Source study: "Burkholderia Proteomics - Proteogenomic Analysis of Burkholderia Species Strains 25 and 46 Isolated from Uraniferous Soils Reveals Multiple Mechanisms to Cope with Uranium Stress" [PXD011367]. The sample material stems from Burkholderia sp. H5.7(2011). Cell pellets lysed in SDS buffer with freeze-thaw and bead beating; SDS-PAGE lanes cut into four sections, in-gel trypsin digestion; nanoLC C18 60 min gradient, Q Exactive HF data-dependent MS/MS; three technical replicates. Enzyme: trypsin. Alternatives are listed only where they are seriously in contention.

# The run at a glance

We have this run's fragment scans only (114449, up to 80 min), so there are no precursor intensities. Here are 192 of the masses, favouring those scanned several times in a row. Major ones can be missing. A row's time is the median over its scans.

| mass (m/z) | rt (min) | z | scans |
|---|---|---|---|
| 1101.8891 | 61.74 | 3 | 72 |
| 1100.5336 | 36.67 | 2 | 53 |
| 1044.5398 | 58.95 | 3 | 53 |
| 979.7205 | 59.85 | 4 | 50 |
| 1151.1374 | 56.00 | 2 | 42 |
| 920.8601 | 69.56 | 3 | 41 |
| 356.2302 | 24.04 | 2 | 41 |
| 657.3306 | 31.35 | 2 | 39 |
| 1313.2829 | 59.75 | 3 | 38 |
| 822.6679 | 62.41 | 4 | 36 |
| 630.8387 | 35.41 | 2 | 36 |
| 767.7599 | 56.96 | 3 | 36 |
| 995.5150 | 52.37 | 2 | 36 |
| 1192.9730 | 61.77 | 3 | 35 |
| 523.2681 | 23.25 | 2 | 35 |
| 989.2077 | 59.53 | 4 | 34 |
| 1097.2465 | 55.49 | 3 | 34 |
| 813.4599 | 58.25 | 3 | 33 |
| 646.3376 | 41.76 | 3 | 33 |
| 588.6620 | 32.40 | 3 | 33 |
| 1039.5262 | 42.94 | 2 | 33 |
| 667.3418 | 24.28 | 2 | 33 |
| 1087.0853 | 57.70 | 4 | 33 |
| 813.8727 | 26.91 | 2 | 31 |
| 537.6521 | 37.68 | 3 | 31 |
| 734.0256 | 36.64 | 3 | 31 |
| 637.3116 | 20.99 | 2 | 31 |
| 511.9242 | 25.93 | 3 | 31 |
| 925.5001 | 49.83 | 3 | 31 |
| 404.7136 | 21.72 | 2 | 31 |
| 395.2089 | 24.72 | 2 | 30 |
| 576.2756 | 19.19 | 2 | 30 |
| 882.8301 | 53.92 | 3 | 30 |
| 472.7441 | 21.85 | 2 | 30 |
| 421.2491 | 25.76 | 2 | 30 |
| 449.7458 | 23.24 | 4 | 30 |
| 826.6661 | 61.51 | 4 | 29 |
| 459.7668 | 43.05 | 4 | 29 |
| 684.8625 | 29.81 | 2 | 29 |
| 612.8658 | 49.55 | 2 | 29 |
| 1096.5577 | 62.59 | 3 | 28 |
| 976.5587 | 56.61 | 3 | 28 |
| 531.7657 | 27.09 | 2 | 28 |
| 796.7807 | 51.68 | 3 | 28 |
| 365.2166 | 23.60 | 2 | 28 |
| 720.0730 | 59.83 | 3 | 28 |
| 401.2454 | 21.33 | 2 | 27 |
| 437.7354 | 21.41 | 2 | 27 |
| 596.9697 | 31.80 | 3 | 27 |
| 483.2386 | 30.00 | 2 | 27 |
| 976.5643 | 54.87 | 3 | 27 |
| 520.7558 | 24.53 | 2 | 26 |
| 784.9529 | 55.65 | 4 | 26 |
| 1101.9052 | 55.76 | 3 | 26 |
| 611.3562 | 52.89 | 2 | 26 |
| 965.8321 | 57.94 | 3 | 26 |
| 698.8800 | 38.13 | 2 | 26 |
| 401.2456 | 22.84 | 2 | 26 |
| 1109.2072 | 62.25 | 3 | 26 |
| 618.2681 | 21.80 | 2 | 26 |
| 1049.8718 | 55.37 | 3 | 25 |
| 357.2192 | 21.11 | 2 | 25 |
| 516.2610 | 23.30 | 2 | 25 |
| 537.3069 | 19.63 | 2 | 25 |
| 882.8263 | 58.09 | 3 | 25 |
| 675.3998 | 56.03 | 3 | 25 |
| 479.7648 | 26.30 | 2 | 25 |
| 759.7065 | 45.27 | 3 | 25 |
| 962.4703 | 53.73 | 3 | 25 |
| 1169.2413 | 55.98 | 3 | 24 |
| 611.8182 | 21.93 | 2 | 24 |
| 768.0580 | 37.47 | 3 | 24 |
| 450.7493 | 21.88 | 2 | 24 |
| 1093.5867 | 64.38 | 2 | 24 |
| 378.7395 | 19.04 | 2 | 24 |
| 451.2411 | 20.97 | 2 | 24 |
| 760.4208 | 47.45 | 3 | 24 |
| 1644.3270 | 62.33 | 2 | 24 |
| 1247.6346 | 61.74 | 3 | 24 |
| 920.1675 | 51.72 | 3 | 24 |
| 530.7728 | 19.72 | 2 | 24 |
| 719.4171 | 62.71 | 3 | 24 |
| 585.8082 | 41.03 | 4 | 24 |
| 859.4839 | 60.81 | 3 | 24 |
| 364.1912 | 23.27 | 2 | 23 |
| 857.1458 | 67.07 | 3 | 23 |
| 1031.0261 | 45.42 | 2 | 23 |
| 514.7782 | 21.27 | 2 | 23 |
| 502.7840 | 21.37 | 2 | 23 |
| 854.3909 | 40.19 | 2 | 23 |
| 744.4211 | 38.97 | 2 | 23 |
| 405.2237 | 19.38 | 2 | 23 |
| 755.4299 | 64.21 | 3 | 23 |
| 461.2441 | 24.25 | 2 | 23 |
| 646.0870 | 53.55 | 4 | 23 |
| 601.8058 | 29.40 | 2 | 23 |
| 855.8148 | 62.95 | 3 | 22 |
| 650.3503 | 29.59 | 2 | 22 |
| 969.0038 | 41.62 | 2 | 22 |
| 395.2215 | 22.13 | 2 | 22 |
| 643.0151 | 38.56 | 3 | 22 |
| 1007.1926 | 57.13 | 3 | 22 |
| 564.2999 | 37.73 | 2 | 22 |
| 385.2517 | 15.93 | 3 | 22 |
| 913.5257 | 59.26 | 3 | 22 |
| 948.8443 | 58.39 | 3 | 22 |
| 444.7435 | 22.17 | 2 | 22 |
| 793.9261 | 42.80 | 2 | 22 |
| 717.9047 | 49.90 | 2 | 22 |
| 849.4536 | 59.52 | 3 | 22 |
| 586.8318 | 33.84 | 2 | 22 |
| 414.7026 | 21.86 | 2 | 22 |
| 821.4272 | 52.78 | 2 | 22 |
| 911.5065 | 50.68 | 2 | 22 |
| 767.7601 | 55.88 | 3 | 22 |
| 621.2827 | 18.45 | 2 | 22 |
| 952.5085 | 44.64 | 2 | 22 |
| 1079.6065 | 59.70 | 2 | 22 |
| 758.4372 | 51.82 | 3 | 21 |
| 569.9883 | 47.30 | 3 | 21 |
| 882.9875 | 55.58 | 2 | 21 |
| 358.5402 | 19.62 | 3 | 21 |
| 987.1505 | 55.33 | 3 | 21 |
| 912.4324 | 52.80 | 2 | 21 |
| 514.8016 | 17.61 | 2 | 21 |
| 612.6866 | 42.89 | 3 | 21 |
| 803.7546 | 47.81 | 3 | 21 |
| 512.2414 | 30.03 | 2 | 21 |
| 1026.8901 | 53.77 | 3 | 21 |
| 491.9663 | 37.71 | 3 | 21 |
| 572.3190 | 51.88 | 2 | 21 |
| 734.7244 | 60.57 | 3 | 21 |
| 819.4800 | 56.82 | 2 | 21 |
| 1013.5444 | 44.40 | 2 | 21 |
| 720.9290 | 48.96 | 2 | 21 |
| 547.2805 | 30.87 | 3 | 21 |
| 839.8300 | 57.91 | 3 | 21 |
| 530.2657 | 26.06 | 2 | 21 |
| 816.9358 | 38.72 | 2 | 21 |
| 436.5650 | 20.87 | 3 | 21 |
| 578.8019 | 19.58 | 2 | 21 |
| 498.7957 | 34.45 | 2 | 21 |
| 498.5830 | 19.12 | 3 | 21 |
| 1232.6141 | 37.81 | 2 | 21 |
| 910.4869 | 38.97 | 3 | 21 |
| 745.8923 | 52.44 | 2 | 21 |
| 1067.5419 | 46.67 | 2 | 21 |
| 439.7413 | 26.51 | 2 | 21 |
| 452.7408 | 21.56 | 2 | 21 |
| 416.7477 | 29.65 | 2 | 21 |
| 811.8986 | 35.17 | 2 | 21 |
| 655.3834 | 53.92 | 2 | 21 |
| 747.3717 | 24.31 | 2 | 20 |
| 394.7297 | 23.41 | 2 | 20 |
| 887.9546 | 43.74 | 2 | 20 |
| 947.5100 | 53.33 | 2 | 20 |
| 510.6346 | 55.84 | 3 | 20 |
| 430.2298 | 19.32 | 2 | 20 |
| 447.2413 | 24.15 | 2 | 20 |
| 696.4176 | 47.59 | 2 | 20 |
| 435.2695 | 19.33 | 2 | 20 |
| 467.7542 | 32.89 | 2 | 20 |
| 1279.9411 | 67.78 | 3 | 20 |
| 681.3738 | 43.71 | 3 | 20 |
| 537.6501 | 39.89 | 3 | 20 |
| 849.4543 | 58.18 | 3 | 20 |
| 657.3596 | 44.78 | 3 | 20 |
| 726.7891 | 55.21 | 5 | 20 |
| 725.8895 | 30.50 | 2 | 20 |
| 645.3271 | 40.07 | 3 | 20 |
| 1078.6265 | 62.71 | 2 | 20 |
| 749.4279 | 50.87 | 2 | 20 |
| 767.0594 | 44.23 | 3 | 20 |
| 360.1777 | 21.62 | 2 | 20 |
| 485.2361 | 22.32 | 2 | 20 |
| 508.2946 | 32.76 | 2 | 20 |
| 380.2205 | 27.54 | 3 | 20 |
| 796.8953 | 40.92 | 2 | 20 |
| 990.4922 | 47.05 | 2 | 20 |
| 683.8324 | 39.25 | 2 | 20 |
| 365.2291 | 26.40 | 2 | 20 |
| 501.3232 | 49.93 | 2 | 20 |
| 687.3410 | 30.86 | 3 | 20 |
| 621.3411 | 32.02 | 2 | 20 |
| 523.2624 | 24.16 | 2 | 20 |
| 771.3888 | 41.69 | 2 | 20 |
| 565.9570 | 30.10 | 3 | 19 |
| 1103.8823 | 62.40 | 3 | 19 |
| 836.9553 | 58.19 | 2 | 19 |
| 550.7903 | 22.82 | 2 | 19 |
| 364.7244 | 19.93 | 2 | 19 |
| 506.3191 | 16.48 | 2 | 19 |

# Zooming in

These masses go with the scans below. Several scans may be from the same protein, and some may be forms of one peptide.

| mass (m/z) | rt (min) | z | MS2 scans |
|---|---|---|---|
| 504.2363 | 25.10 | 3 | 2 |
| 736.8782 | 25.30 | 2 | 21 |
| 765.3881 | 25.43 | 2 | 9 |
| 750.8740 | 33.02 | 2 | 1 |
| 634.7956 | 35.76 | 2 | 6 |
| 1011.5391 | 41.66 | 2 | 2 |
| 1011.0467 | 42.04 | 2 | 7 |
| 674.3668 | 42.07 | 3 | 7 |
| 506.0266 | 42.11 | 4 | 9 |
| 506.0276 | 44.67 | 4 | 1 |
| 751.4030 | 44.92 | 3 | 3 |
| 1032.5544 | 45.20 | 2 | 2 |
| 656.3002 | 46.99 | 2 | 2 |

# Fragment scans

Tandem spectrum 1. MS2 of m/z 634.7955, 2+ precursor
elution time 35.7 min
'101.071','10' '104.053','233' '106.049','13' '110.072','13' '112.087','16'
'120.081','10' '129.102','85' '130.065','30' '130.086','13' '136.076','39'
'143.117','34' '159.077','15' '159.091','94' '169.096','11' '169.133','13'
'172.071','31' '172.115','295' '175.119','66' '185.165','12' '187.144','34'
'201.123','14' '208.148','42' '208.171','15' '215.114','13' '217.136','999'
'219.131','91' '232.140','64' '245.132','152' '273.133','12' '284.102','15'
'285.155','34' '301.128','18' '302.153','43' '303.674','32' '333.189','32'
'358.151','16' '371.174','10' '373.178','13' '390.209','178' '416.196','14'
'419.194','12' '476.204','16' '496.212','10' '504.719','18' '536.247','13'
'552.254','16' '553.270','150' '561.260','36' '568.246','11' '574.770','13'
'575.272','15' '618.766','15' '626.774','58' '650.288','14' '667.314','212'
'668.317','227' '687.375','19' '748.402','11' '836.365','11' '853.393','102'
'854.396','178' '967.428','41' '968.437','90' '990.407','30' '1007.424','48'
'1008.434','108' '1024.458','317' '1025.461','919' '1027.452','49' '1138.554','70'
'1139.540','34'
Identified fragments: 175.119 [y1] | 232.140 [y2] | 333.189 [y3] | 390.209 [y4] | 553.270 [y5] | 667.314 [y6] | 853.393 [y7] | 967.428 [y8] | 1024.458 [y9] | 245.132 [b2] | 302.153 [b3] | 416.196 [b4] | 215.114 [y2-17] | 373.178 [y4-17] | 536.247 [y5-17] | 650.288 [y6-17] | 836.365 [y7-17] | 1007.424 [y9-17] | 217.136 [a2] | 159.077 [int GT] | 172.071 [int GN] | 273.133 [int NW-28] | 285.155 [int IGN] | 301.128 [int NW] | 358.151 [int GNW] | 104.053 [M immonium] | 112.087 [R-17 immonium] | 136.076 [Y immonium] | 159.091 [W immonium]
Peptide: MIGNWNYGTGR [99%]
Protein: Small ribosomal subunit protein uS9 (rpsI, A0A081UZZ0, Burkholderia cepacia)

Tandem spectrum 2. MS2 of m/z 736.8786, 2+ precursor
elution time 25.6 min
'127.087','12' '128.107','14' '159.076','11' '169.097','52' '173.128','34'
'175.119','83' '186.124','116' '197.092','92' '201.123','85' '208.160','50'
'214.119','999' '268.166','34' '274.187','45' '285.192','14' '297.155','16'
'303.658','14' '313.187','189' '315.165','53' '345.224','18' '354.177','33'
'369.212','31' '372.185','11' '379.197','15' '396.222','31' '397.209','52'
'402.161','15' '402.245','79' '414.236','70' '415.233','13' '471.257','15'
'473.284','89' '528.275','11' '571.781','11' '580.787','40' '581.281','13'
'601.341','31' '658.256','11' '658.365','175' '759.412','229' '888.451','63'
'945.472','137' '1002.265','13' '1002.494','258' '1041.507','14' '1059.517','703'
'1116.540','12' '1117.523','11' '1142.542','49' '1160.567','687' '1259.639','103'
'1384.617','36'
Identified fragments: 175.119 [y1] | 274.187 [y2] | 345.224 [y3] | 402.245 [y4] | 473.284 [y5] | 601.341 [y6] | 658.365 [y7] | 759.412 [y8] | 888.451 [y9] | 945.472 [y10] | 1002.494 [y11] | 1059.517 [y12] | 1160.567 [y13] | 580.787 [y13^2] | 1259.639 [y14] | 214.119 [b2] | 313.187 [b3] | 414.236 [b4] | 471.257 [b5] | 528.275 [b6] | 1041.507 [y12-18] | 571.781 [y13-18^2] | 197.092 [b2-17] | 396.222 [b4-18] | 397.209 [b4-17] | 186.124 [a2] | 285.192 [a3] | 159.076 [int TG] | 173.128 [int VT-28] | 201.123 [int VT] | 297.155 [int NVT-18] | 315.165 [int NVT] | 372.185 [int NVTG]
Peptide: VNVTGGGETGQAGAVR [99%]
Protein: a variant or close relative of Small ribosomal subunit protein uS9 (rpsI, A0A081UZZ0, Burkholderia cepacia)

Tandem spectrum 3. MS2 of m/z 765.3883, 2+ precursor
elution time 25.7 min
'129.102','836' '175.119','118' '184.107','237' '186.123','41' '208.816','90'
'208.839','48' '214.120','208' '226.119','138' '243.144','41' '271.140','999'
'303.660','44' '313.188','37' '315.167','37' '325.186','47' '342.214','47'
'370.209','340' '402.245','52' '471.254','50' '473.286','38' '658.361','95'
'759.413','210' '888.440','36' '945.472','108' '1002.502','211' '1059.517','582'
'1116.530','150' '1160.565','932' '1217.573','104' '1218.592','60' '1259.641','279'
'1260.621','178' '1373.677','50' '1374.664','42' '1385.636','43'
Relative to scan 2, this peptide measures about 57.02 Da heavier. Recurring here: scan 2's y7, y8, y9, y10, y11, y12, y13 and y14. Shifted by that mass: that scan's b2 to 271.140, b3 to 370.209, b4 to 471.254.
Identified fragments: 175.119 [y1] | 402.245 [y4] | 473.286 [y5] | 658.361 [y7] | 759.413 [y8] | 888.440 [y9] | 945.472 [y10] | 1002.502 [y11] | 1059.517 [y12] | 1160.565 [y13] | 1259.641 [y14] | 1373.677 [y15] | 271.140 [b2] | 370.209 [b3] | 471.254 [b4] | 129.102 [a1] | 243.144 [a2] | 342.214 [a3] | 186.123 [int NV-28] | 214.120 [int NV] | 315.167 [int NVT]
Peptide: (+57.02)-VNVTGGGETGQAGAVR [85%] or something else [15%]
Protein: a variant or close relative of Small ribosomal subunit protein uS9 (rpsI, A0A081UZZ0, Burkholderia cepacia)

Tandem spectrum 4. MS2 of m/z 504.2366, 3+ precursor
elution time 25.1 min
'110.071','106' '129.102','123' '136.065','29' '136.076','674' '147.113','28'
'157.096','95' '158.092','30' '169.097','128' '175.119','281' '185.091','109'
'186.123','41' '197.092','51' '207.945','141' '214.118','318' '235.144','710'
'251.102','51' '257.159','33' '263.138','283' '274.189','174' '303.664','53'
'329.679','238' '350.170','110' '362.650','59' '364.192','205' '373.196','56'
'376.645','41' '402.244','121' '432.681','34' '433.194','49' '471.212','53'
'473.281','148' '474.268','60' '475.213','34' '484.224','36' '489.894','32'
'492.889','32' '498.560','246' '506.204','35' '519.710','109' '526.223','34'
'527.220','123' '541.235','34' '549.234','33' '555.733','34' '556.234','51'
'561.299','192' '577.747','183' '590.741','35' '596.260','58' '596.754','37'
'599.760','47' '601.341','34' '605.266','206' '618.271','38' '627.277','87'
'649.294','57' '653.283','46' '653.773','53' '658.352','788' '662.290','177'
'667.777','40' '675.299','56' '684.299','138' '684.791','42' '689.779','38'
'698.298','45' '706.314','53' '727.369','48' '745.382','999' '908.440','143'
Compared with scan 3, this peptide measures about 19.07 Da lighter. Shared peaks include scan 3's y1, y4 and y5.
Identified fragments: 175.119 [y1] | 274.189 [y2] | 402.244 [y4] | 473.281 [y5] | 601.341 [y6] | 329.679 [y7^2] | 549.234 [y12^2] | 599.760 [y13^2] | 649.294 [y14^2] | 433.194 [y14^3] | 706.314 [y15^2] | 471.212 [y15^3] | 214.118 [b2] | 158.092 [y1-17] | 257.159 [y2-17] | 197.092 [b2-17] | 186.123 [a2] | 498.560 [p-17^3]
Peptide: VNVTGGGETGQAGAVR and a calcium ion in place of two protons (+37.947 Da), position not fixed by the fragments [90%]
Protein: a variant or close relative of Small ribosomal subunit protein uS9 (rpsI, A0A081UZZ0, Burkholderia cepacia)

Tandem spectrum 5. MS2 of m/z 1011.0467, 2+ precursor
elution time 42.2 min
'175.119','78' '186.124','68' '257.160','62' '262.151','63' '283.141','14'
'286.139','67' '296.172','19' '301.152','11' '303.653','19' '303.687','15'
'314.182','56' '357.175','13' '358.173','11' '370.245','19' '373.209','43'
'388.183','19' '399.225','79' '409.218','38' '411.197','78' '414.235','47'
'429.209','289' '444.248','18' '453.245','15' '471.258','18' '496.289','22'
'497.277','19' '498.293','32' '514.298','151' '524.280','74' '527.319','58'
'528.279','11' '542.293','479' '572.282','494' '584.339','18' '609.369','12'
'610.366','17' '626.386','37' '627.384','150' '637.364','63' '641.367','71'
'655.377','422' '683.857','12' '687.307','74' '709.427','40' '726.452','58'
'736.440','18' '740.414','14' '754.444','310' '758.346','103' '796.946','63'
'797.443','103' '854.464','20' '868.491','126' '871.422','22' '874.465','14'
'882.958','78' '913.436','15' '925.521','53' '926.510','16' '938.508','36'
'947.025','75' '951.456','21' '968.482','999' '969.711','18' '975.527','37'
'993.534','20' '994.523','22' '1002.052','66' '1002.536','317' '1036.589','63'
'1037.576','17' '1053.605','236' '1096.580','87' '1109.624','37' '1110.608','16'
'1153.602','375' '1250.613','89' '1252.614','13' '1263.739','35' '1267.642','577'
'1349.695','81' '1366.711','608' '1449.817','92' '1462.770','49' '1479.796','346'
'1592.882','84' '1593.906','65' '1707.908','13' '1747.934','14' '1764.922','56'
Identified fragments: 175.119 [y1] | 262.151 [y2] | 409.218 [y3] | 572.282 [y4] | 687.307 [y5] | 758.346 [y6] | 871.422 [y7] | 968.482 [y8] | 1096.580 [y9] | 1153.602 [y10] | 1267.642 [y11] | 1366.711 [y12] | 683.857 [y12^2] | 1479.796 [y13] | 1592.882 [y14] | 796.946 [y14^2] | 1707.908 [y15] | 854.464 [y15^2] | 1764.922 [y16] | 882.958 [y16^2] | 947.025 [y17^2] | 975.527 [y18^2] | 257.160 [b3] | 314.182 [b4] | 429.209 [b5] | 542.293 [b6] | 655.377 [b7] | 754.444 [b8] | 868.491 [b9] | 925.521 [b10] | 1053.605 [b11] | 1263.739 [b13] | 1449.817 [b15] | 951.456 [y8-17] | 1250.613 [y11-17] | 1349.695 [y12-17] | 1462.770 [y13-17] | 874.465 [y16-17^2] | 938.508 [y17-17^2] | 296.172 [b4-18] | 411.197 [b5-18] | 524.280 [b6-18] | 637.364 [b7-18] | 736.440 [b8-18] | 1036.589 [b11-17] | 514.298 [a6] | 627.384 [a7] | 726.452 [a8] | 1002.052 [p-18^2] | 1002.536 [p-17^2] | 186.124 [int GK] | 286.139 [int GDI] | 301.152 [int KGD] | 358.173 [int GKGD] | 399.225 [int GDII] | 414.235 [int KGDI] | 797.443 [y14^2 isotope]
Peptide: AGKGDIIVNGKPIADYFSR [99%]
Protein: Small ribosomal subunit protein uS9 (rpsI, A0A081UZZ0, Burkholderia cepacia)

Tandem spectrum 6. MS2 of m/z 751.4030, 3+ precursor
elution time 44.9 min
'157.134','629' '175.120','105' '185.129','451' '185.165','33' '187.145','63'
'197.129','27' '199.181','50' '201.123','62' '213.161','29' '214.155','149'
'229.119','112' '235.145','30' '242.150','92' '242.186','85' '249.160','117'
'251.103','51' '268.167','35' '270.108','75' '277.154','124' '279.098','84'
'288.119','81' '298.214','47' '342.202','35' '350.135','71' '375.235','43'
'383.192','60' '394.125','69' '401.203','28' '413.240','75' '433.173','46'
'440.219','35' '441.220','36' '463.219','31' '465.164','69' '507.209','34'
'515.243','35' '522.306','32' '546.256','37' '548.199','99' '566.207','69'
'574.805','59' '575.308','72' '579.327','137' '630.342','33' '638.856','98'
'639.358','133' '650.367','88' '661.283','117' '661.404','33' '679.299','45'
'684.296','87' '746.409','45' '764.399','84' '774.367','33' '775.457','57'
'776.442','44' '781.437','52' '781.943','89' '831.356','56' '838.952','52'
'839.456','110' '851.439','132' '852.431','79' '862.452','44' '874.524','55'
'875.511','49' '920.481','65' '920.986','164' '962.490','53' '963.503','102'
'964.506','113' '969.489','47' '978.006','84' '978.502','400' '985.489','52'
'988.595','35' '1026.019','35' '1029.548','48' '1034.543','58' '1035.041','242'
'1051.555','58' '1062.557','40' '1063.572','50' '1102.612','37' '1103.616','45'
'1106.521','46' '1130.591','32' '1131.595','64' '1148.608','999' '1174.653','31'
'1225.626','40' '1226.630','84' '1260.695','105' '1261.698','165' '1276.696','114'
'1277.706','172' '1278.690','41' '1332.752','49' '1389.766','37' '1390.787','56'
Identified fragments: 175.120 [y1] | 375.235 [y3] | 522.306 [y4] | 579.327 [y5] | 650.367 [y6] | 764.399 [y7] | 851.439 [y8] | 1051.555 [y10] | 1148.608 [y11] | 574.805 [y11^2] | 1276.696 [y12] | 638.856 [y12^2] | 1389.766 [y13] | 781.437 [y15^2] | 838.952 [y16^2] | 920.481 [y17^2] | 978.006 [y18^2] | 1034.543 [y19^2] | 185.129 [b2] | 298.214 [b3] | 413.240 [b4] | 746.409 [y7-18] | 1130.591 [y11-18] | 1131.595 [y11-17] | 630.342 [y12-17^2] | 969.489 [y18-17^2] | 1026.019 [y19-17^2] | 157.134 [a2] | 201.123 [int SL] | 229.119 [int ID] | 242.186 [int LK] | 251.103 [int DY-28] | 270.108 [int DAT-18] | 279.098 [int DY] | 288.119 [int DAT] | 342.202 [int LID] | 350.135 [int YDA] | 394.125 [int DYD] | 401.203 [int DATL] | 465.164 [int DYDA] | 507.209 [int IDYD] | 575.308 [y11^2 isotope] | 639.358 [y12^2 isotope] | 781.943 [y15^2 isotope] | 1277.706 [y12 isotope]
Peptide: ALIDYDATLKPSLSNAGFVTR [99%]
Protein: a variant or close relative of Small ribosomal subunit protein uS9 (rpsI, A0A081UZZ0, Burkholderia cepacia)

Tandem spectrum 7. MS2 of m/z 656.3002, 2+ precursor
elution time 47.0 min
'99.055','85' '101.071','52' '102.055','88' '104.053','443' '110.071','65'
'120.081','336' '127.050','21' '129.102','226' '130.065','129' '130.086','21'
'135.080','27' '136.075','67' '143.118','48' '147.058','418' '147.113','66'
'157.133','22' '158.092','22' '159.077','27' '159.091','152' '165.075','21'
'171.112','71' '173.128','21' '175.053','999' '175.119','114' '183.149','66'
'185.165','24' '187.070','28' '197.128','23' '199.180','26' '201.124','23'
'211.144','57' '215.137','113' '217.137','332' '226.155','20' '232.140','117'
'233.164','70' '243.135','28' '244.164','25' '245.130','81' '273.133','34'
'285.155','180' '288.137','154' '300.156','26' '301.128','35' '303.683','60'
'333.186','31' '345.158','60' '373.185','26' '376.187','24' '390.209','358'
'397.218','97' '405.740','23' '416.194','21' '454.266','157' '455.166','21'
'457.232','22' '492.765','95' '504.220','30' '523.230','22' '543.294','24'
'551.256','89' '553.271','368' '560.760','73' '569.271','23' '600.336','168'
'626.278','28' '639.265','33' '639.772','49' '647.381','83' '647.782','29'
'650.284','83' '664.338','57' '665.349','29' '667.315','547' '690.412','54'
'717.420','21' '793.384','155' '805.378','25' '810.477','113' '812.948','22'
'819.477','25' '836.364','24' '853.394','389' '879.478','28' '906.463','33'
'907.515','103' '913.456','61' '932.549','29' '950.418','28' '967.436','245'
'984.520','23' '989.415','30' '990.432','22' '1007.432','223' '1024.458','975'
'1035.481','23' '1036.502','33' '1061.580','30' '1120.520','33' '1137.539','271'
Relative to scan 1, this peptide measures about 43.01 Da heavier. The peaks in common include that scan's y2, y3, y4, y5, y6, y7, y8 and y9. Moved by the same mass: scan 1's b2 to 288.137, b3 to 345.158.
Identified fragments: 175.119 [y1] | 232.140 [y2] | 333.186 [y3] | 390.209 [y4] | 553.271 [y5] | 667.315 [y6] | 853.394 [y7] | 967.436 [y8] | 1024.458 [y9] | 1137.539 [y10] | 569.271 [y10^2] | 175.053 [b1] | 288.137 [b2] | 345.158 [b3] | 158.092 [y1-17] | 373.185 [y4-17] | 650.284 [y6-17] | 836.364 [y7-17] | 950.418 [y8-17] | 1007.432 [y9-17] | 504.220 [y9-17^2] | 1120.520 [y10-17] | 560.760 [y10-17^2] | 147.058 [a1] | 647.782 [p-17^2] | 143.118 [int IG-28] | 159.077 [int GT] | 171.112 [int IG] | 273.133 [int NW-28] | 285.155 [int IGN] | 301.128 [int NW] | 104.053 [M immonium] | 136.075 [Y immonium] | 159.091 [W immonium]
Peptide: (+43.01)-MIGNWNYGTGR [90%]
Protein: Small ribosomal subunit protein uS9 (rpsI, A0A081UZZ0, Burkholderia cepacia)

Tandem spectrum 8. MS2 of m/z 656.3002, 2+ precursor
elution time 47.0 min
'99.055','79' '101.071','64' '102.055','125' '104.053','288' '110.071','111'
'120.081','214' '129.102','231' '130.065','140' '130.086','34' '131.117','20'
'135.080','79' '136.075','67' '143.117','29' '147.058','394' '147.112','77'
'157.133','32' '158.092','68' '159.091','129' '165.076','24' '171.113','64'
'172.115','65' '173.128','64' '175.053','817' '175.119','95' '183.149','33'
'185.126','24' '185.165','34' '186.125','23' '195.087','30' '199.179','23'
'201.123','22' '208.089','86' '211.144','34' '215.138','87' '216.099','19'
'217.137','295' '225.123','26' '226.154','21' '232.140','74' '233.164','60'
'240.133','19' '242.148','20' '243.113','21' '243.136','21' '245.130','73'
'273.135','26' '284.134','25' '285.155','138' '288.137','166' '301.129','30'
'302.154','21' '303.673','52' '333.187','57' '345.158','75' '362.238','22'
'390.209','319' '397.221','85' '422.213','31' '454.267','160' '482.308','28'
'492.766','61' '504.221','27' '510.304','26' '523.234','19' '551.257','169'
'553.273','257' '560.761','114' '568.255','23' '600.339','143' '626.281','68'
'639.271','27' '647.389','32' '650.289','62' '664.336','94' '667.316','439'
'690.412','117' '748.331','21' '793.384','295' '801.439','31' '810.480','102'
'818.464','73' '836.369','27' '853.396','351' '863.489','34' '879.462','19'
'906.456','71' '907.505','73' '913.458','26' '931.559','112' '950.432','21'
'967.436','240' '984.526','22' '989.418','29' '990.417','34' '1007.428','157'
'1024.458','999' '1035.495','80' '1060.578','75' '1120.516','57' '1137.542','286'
The same precursor as scan 7 and at about the same time. Shared peaks include scan 7's y3, y4, y5, y6, y7, y8, y9 and y10.
Identified fragments: 175.119 [y1] | 232.140 [y2] | 333.187 [y3] | 390.209 [y4] | 553.273 [y5] | 667.316 [y6] | 853.396 [y7] | 967.436 [y8] | 1024.458 [y9] | 1137.542 [y10] | 175.053 [b1] | 288.137 [b2] | 345.158 [b3] | 158.092 [y1-17] | 650.289 [y6-17] | 836.369 [y7-17] | 1007.428 [y9-17] | 504.221 [y9-17^2] | 1120.516 [y10-17] | 560.761 [y10-17^2] | 147.058 [a1] | 143.117 [int IG-28] | 171.113 [int IG] | 216.099 [int GTG] | 273.135 [int NW-28] | 285.155 [int IGN] | 301.129 [int NW] | 104.053 [M immonium] | 136.075 [Y immonium] | 159.091 [W immonium]
Peptide: (+43.01)-MIGNWNYGTGR [90%]
Protein: Small ribosomal subunit protein uS9 (rpsI, A0A081UZZ0, Burkholderia cepacia)

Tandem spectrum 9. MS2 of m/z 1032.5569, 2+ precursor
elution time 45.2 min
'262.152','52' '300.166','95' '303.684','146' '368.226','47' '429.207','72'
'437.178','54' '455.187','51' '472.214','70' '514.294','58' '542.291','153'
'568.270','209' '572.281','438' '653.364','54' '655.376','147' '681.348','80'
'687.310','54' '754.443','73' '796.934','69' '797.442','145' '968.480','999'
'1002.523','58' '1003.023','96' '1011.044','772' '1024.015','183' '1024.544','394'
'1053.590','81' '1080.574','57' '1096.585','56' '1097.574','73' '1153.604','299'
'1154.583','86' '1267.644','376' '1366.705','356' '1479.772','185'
Against scan 5, the neutral mass is about 43.02 Da heavier. Shared peaks include scan 5's y5, y8, y9, y10, y11, y12, y13 and y14^2.
Identified fragments: 262.152 [y2] | 572.281 [y4] | 687.310 [y5] | 968.480 [y8] | 1096.585 [y9] | 1153.604 [y10] | 1267.644 [y11] | 1366.705 [y12] | 1479.772 [y13] | 796.934 [y14^2] | 300.166 [b3] | 472.214 [b5] | 797.442 [b8] | 455.187 [b5-17] | 568.270 [b6-17] | 681.348 [b7-17] | 1024.015 [p-17^2]
Peptide: AGK(+43.01)GDIIVNGKPIADYFSR [90%]
Protein: Small ribosomal subunit protein uS9 (rpsI, A0A081UZZ0, Burkholderia cepacia)

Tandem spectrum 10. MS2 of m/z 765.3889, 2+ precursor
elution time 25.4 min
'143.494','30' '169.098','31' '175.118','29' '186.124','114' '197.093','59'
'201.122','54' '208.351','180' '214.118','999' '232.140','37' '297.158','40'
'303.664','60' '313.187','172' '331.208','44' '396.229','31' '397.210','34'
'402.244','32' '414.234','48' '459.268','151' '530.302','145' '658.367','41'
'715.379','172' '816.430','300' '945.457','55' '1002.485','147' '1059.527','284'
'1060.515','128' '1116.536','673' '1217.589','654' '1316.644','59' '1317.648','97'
Identified fragments: nothing assigned
Peptide: unassigned

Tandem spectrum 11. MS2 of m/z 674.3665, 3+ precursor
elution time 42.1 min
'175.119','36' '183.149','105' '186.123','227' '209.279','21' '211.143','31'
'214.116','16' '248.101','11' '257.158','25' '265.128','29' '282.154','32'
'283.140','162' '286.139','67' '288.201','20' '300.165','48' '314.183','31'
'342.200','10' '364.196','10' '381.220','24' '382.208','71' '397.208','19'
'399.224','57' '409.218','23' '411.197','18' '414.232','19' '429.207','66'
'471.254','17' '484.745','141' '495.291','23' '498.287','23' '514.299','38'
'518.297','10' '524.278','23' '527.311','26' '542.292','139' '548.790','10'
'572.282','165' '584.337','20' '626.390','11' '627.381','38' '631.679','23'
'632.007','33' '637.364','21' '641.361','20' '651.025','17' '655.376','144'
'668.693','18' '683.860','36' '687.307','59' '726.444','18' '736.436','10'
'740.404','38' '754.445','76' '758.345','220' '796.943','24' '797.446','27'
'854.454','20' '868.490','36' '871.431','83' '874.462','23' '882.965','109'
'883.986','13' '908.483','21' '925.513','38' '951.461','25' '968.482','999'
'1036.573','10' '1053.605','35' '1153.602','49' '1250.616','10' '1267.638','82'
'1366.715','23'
The same neutral mass as scan 5, in a different charge state and at about the same time. The peaks in common include scan 5's y8, y10, y11, y12, y12^2, y14^2, y15^2 and y16^2.
Identified fragments: 175.119 [y1] | 409.218 [y3] | 572.282 [y4] | 687.307 [y5] | 758.345 [y6] | 871.431 [y7] | 968.482 [y8] | 484.745 [y8^2] | 548.790 [y9^2] | 1153.602 [y10] | 1267.638 [y11] | 1366.715 [y12] | 683.860 [y12^2] | 740.404 [y13^2] | 796.943 [y14^2] | 854.454 [y15^2] | 882.965 [y16^2] | 631.679 [y17^3] | 257.158 [b3] | 314.183 [b4] | 429.207 [b5] | 542.292 [b6] | 655.376 [b7] | 754.445 [b8] | 868.490 [b9] | 925.513 [b10] | 1053.605 [b11] | 527.311 [b11^2] | 951.461 [y8-17] | 1250.616 [y11-17] | 874.462 [y16-17^2] | 411.197 [b5-18] | 524.278 [b6-18] | 637.364 [b7-18] | 736.436 [b8-18] | 908.483 [b10-17] | 1036.573 [b11-17] | 518.297 [b11-18^2] | 514.299 [a6] | 627.381 [a7] | 668.693 [p-17^3] | 183.149 [int PI-28] | 186.123 [int GK] | 211.143 [int PI] | 214.116 [int VN] | 286.139 [int GDI] | 300.165 [int NGK] | 342.200 [int DII] | 397.208 [int PIAD] | 399.224 [int GDII] | 414.232 [int KGDI] | 797.446 [y14^2 isotope]
Peptide: AGKGDIIVNGKPIADYFSR [99%]
Protein: Small ribosomal subunit protein uS9 (rpsI, A0A081UZZ0, Burkholderia cepacia)

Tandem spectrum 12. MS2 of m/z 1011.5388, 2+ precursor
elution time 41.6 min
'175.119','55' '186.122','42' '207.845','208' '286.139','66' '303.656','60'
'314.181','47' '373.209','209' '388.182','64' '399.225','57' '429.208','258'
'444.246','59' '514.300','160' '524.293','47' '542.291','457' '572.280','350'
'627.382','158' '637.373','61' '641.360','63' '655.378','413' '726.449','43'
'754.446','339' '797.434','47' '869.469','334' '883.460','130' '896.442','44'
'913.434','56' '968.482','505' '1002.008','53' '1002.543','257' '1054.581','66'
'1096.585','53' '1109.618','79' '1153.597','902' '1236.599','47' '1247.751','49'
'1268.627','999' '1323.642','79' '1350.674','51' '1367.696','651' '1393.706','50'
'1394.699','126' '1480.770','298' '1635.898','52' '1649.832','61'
Relative to scan 5, the neutral mass is about 0.98 Da heavier. Shared peaks include that scan's b6, b7, b8, y1, y4, y8, y9 and y10. Moved by the same mass: that scan's b9 to 869.469, b11 to 1054.581, y11 to 1268.627, y12 to 1367.696, y13 to 1480.770.
Identified fragments: 175.119 [y1] | 572.280 [y4] | 968.482 [y8] | 1096.585 [y9] | 1153.597 [y10] | 1268.627 [y11] | 1367.696 [y12] | 1480.770 [y13] | 797.434 [y14^2] | 883.460 [y16^2] | 314.181 [b4] | 429.208 [b5] | 542.291 [b6] | 655.378 [b7] | 754.446 [b8] | 869.469 [b9] | 1054.581 [b11] | 1350.674 [y12-17] | 637.373 [b7-18] | 514.300 [a6] | 627.382 [a7] | 726.449 [a8] | 1002.543 [p-18^2] | 186.122 [int GK] | 286.139 [int GDI] | 399.225 [int GDII]
Peptide: AGKGDIIVN(+0.98)GKPIADYFSR [99%]
Protein: Small ribosomal subunit protein uS9 (rpsI, A0A081UZZ0, Burkholderia cepacia)

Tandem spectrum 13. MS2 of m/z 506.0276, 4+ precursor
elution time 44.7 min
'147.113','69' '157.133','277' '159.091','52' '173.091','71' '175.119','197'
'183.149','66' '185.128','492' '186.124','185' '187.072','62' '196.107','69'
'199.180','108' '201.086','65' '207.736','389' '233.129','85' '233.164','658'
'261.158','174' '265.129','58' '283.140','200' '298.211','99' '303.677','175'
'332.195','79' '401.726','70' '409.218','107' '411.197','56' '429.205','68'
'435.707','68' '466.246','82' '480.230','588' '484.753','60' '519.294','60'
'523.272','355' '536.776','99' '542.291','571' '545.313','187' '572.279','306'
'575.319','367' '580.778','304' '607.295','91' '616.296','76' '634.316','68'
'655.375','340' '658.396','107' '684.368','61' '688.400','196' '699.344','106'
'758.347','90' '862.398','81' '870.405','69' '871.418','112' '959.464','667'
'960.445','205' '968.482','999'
The same neutral mass as scan 5, at another charge, but 2 min later. The peaks in common include that scan's b6, b7, y1, y3, y4, y6, y7 and y8.
Identified fragments: 175.119 [y1] | 409.218 [y3] | 572.279 [y4] | 758.347 [y6] | 871.418 [y7] | 968.482 [y8] | 484.753 [y8^2] | 634.316 [y11^2] | 429.205 [b5] | 542.291 [b6] | 655.375 [b7] | 196.107 [y3-18^2] | 411.197 [b5-18]
Peptide: AGKGDIIVNGKPIADYFSR [99%]
Protein: Small ribosomal subunit protein uS9 (rpsI, A0A081UZZ0, Burkholderia cepacia)

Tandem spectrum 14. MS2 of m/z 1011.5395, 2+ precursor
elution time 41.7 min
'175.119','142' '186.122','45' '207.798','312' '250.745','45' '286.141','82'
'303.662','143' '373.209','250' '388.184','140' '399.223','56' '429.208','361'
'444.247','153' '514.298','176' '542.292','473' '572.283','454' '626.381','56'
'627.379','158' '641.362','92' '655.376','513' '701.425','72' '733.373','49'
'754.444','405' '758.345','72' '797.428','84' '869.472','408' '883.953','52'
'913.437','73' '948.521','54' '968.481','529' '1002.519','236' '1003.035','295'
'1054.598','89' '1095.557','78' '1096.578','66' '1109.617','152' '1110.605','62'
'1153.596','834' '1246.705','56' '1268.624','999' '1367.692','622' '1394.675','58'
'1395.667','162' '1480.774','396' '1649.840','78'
Same precursor as scan 12 and at about the same time. Shared peaks include that scan's y4, y8, y9, y10, y11, y12, y13 and y14^2.
Identified fragments: 175.119 [y1] | 572.283 [y4] | 758.345 [y6] | 968.481 [y8] | 1096.578 [y9] | 1153.596 [y10] | 1268.624 [y11] | 1367.692 [y12] | 1480.774 [y13] | 797.428 [y14^2] | 429.208 [b5] | 542.292 [b6] | 655.376 [b7] | 754.444 [b8] | 869.472 [b9] | 1246.705 [b13-18] | 514.298 [a6] | 627.379 [a7] | 1002.519 [p-18^2] | 186.122 [int GK] | 286.141 [int GDI] | 399.223 [int GDII]
Peptide: AGKGDIIVN(+0.98)GKPIADYFSR [99%]
Protein: Small ribosomal subunit protein uS9 (rpsI, A0A081UZZ0, Burkholderia cepacia)

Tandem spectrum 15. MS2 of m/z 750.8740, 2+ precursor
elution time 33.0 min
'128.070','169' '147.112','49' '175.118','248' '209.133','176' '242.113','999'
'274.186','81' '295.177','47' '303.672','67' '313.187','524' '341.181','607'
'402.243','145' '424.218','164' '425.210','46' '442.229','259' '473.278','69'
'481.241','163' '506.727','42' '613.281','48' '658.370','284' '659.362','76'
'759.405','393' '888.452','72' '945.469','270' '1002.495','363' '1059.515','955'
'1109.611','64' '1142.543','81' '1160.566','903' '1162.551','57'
Compared with scan 2, the neutral mass is about 27.99 Da heavier. The peaks in common include scan 2's y5, y7, y8, y9, y10, y11, y12 and y13. Shifted by that mass: scan 2's b2 to 242.113, b3 to 341.181, b4 to 442.229.
Identified fragments: 175.118 [y1] | 274.186 [y2] | 402.243 [y4] | 473.278 [y5] | 658.370 [y7] | 759.405 [y8] | 888.452 [y9] | 945.469 [y10] | 1002.495 [y11] | 1059.515 [y12] | 1160.566 [y13] | 128.070 [b1] | 242.113 [b2] | 341.181 [b3] | 442.229 [b4] | 1142.543 [y13-18] | 424.218 [b4-18] | 481.241 [b5-18] | 313.187 [a3]
Peptide: (+27.99)-VNVTGGGETGQAGAVR [90%]
Protein: a variant or close relative of Small ribosomal subunit protein uS9 (rpsI, A0A081UZZ0, Burkholderia cepacia)

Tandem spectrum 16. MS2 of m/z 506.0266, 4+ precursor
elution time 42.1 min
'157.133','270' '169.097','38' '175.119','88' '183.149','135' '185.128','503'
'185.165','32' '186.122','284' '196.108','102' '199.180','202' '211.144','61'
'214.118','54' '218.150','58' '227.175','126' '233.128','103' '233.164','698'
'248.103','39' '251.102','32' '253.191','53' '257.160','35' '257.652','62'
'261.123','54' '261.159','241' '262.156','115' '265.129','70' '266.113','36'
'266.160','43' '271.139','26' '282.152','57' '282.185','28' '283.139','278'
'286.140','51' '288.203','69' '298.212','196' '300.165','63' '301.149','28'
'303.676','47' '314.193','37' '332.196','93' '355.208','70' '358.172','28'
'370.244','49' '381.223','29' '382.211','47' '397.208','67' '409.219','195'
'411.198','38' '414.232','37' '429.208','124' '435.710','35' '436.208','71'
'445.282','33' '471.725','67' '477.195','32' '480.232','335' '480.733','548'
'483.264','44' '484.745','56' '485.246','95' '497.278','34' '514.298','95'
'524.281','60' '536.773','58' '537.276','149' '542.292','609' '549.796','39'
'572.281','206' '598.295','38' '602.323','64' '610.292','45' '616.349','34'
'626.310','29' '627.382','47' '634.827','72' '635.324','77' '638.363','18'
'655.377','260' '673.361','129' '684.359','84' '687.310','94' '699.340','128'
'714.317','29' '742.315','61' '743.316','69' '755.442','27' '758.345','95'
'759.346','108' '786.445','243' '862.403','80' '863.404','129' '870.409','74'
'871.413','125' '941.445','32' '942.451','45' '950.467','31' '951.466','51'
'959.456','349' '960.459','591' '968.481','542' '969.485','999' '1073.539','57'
Same neutral mass as scan 11, at another charge and at about the same time. The peaks in common include that scan's b7, y1, y3, y4, y5, y6, y8 and y8^2.
Identified fragments: 175.119 [y1] | 409.219 [y3] | 572.281 [y4] | 687.310 [y5] | 758.345 [y6] | 968.481 [y8] | 484.745 [y8^2] | 257.160 [b3] | 429.208 [b5] | 542.292 [b6] | 655.377 [b7] | 196.108 [y3-18^2] | 950.467 [y8-18] | 411.198 [b5-18] | 524.281 [b6-18] | 514.298 [a6] | 627.382 [a7] | 271.139 [int VNG] | 286.140 [int GDI] | 300.165 [int NGK] | 301.149 [int KGD] | 358.172 [int GKGD] | 397.208 [int PIAD] | 414.232 [int KGDI]
Peptide: AGKGDIIVNGKPIADYFSR [99%]
Protein: Small ribosomal subunit protein uS9 (rpsI, A0A081UZZ0, Burkholderia cepacia)
Another precursor seems to contribute: FLALLPYTDQHKA (3+, m/z 506.28): 218.150 [y2] | 261.159 [b2] | 332.196 [b3] | 355.208 [y3] | 445.282 [b4] | 483.264 [y4] | 598.295 [y5] | 699.340 [y6] | 862.403 [y7] | 959.456 [y8]

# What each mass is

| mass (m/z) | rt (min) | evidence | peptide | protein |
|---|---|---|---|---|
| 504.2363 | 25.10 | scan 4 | VNVTGGGETGQAGAVR plus a calcium ion in place of two protons (+37.947 Da), site not determined | a variant or close relative of rpsI |
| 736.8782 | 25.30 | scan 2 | VNVTGGGETGQAGAVR | a variant or close relative of rpsI |
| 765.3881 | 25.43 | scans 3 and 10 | (+57.02)-VNVTGGGETGQAGAVR | a variant or close relative of rpsI |
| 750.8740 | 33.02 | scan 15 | (+27.99)-VNVTGGGETGQAGAVR | a variant or close relative of rpsI |
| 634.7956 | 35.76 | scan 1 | MIGNWNYGTGR | rpsI |
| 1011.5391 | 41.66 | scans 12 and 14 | AGKGDIIVN(+0.98)GKPIADYFSR | rpsI |
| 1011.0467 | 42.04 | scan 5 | AGKGDIIVNGKPIADYFSR | rpsI |
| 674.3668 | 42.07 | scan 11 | AGKGDIIVNGKPIADYFSR | rpsI |
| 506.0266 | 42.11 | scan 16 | AGKGDIIVNGKPIADYFSR | rpsI |
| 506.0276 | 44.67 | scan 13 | AGKGDIIVNGKPIADYFSR | rpsI |
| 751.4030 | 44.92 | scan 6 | ALIDYDATLKPSLSNAGFVTR | a variant or close relative of rpsI |
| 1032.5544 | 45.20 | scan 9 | AGK(+43.01)GDIIVNGKPIADYFSR | rpsI |
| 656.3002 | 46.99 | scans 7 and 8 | (+43.01)-MIGNWNYGTGR | rpsI |

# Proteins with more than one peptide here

- Scans 1, 2, 3, 4, 5, 6, 7, 8, 9, 11, 12, 13, 14, 15 and 16: 4 peptides of Small ribosomal subunit protein uS9 (rpsI, A0A081UZZ0, Burkholderia cepacia) or of its close relatives.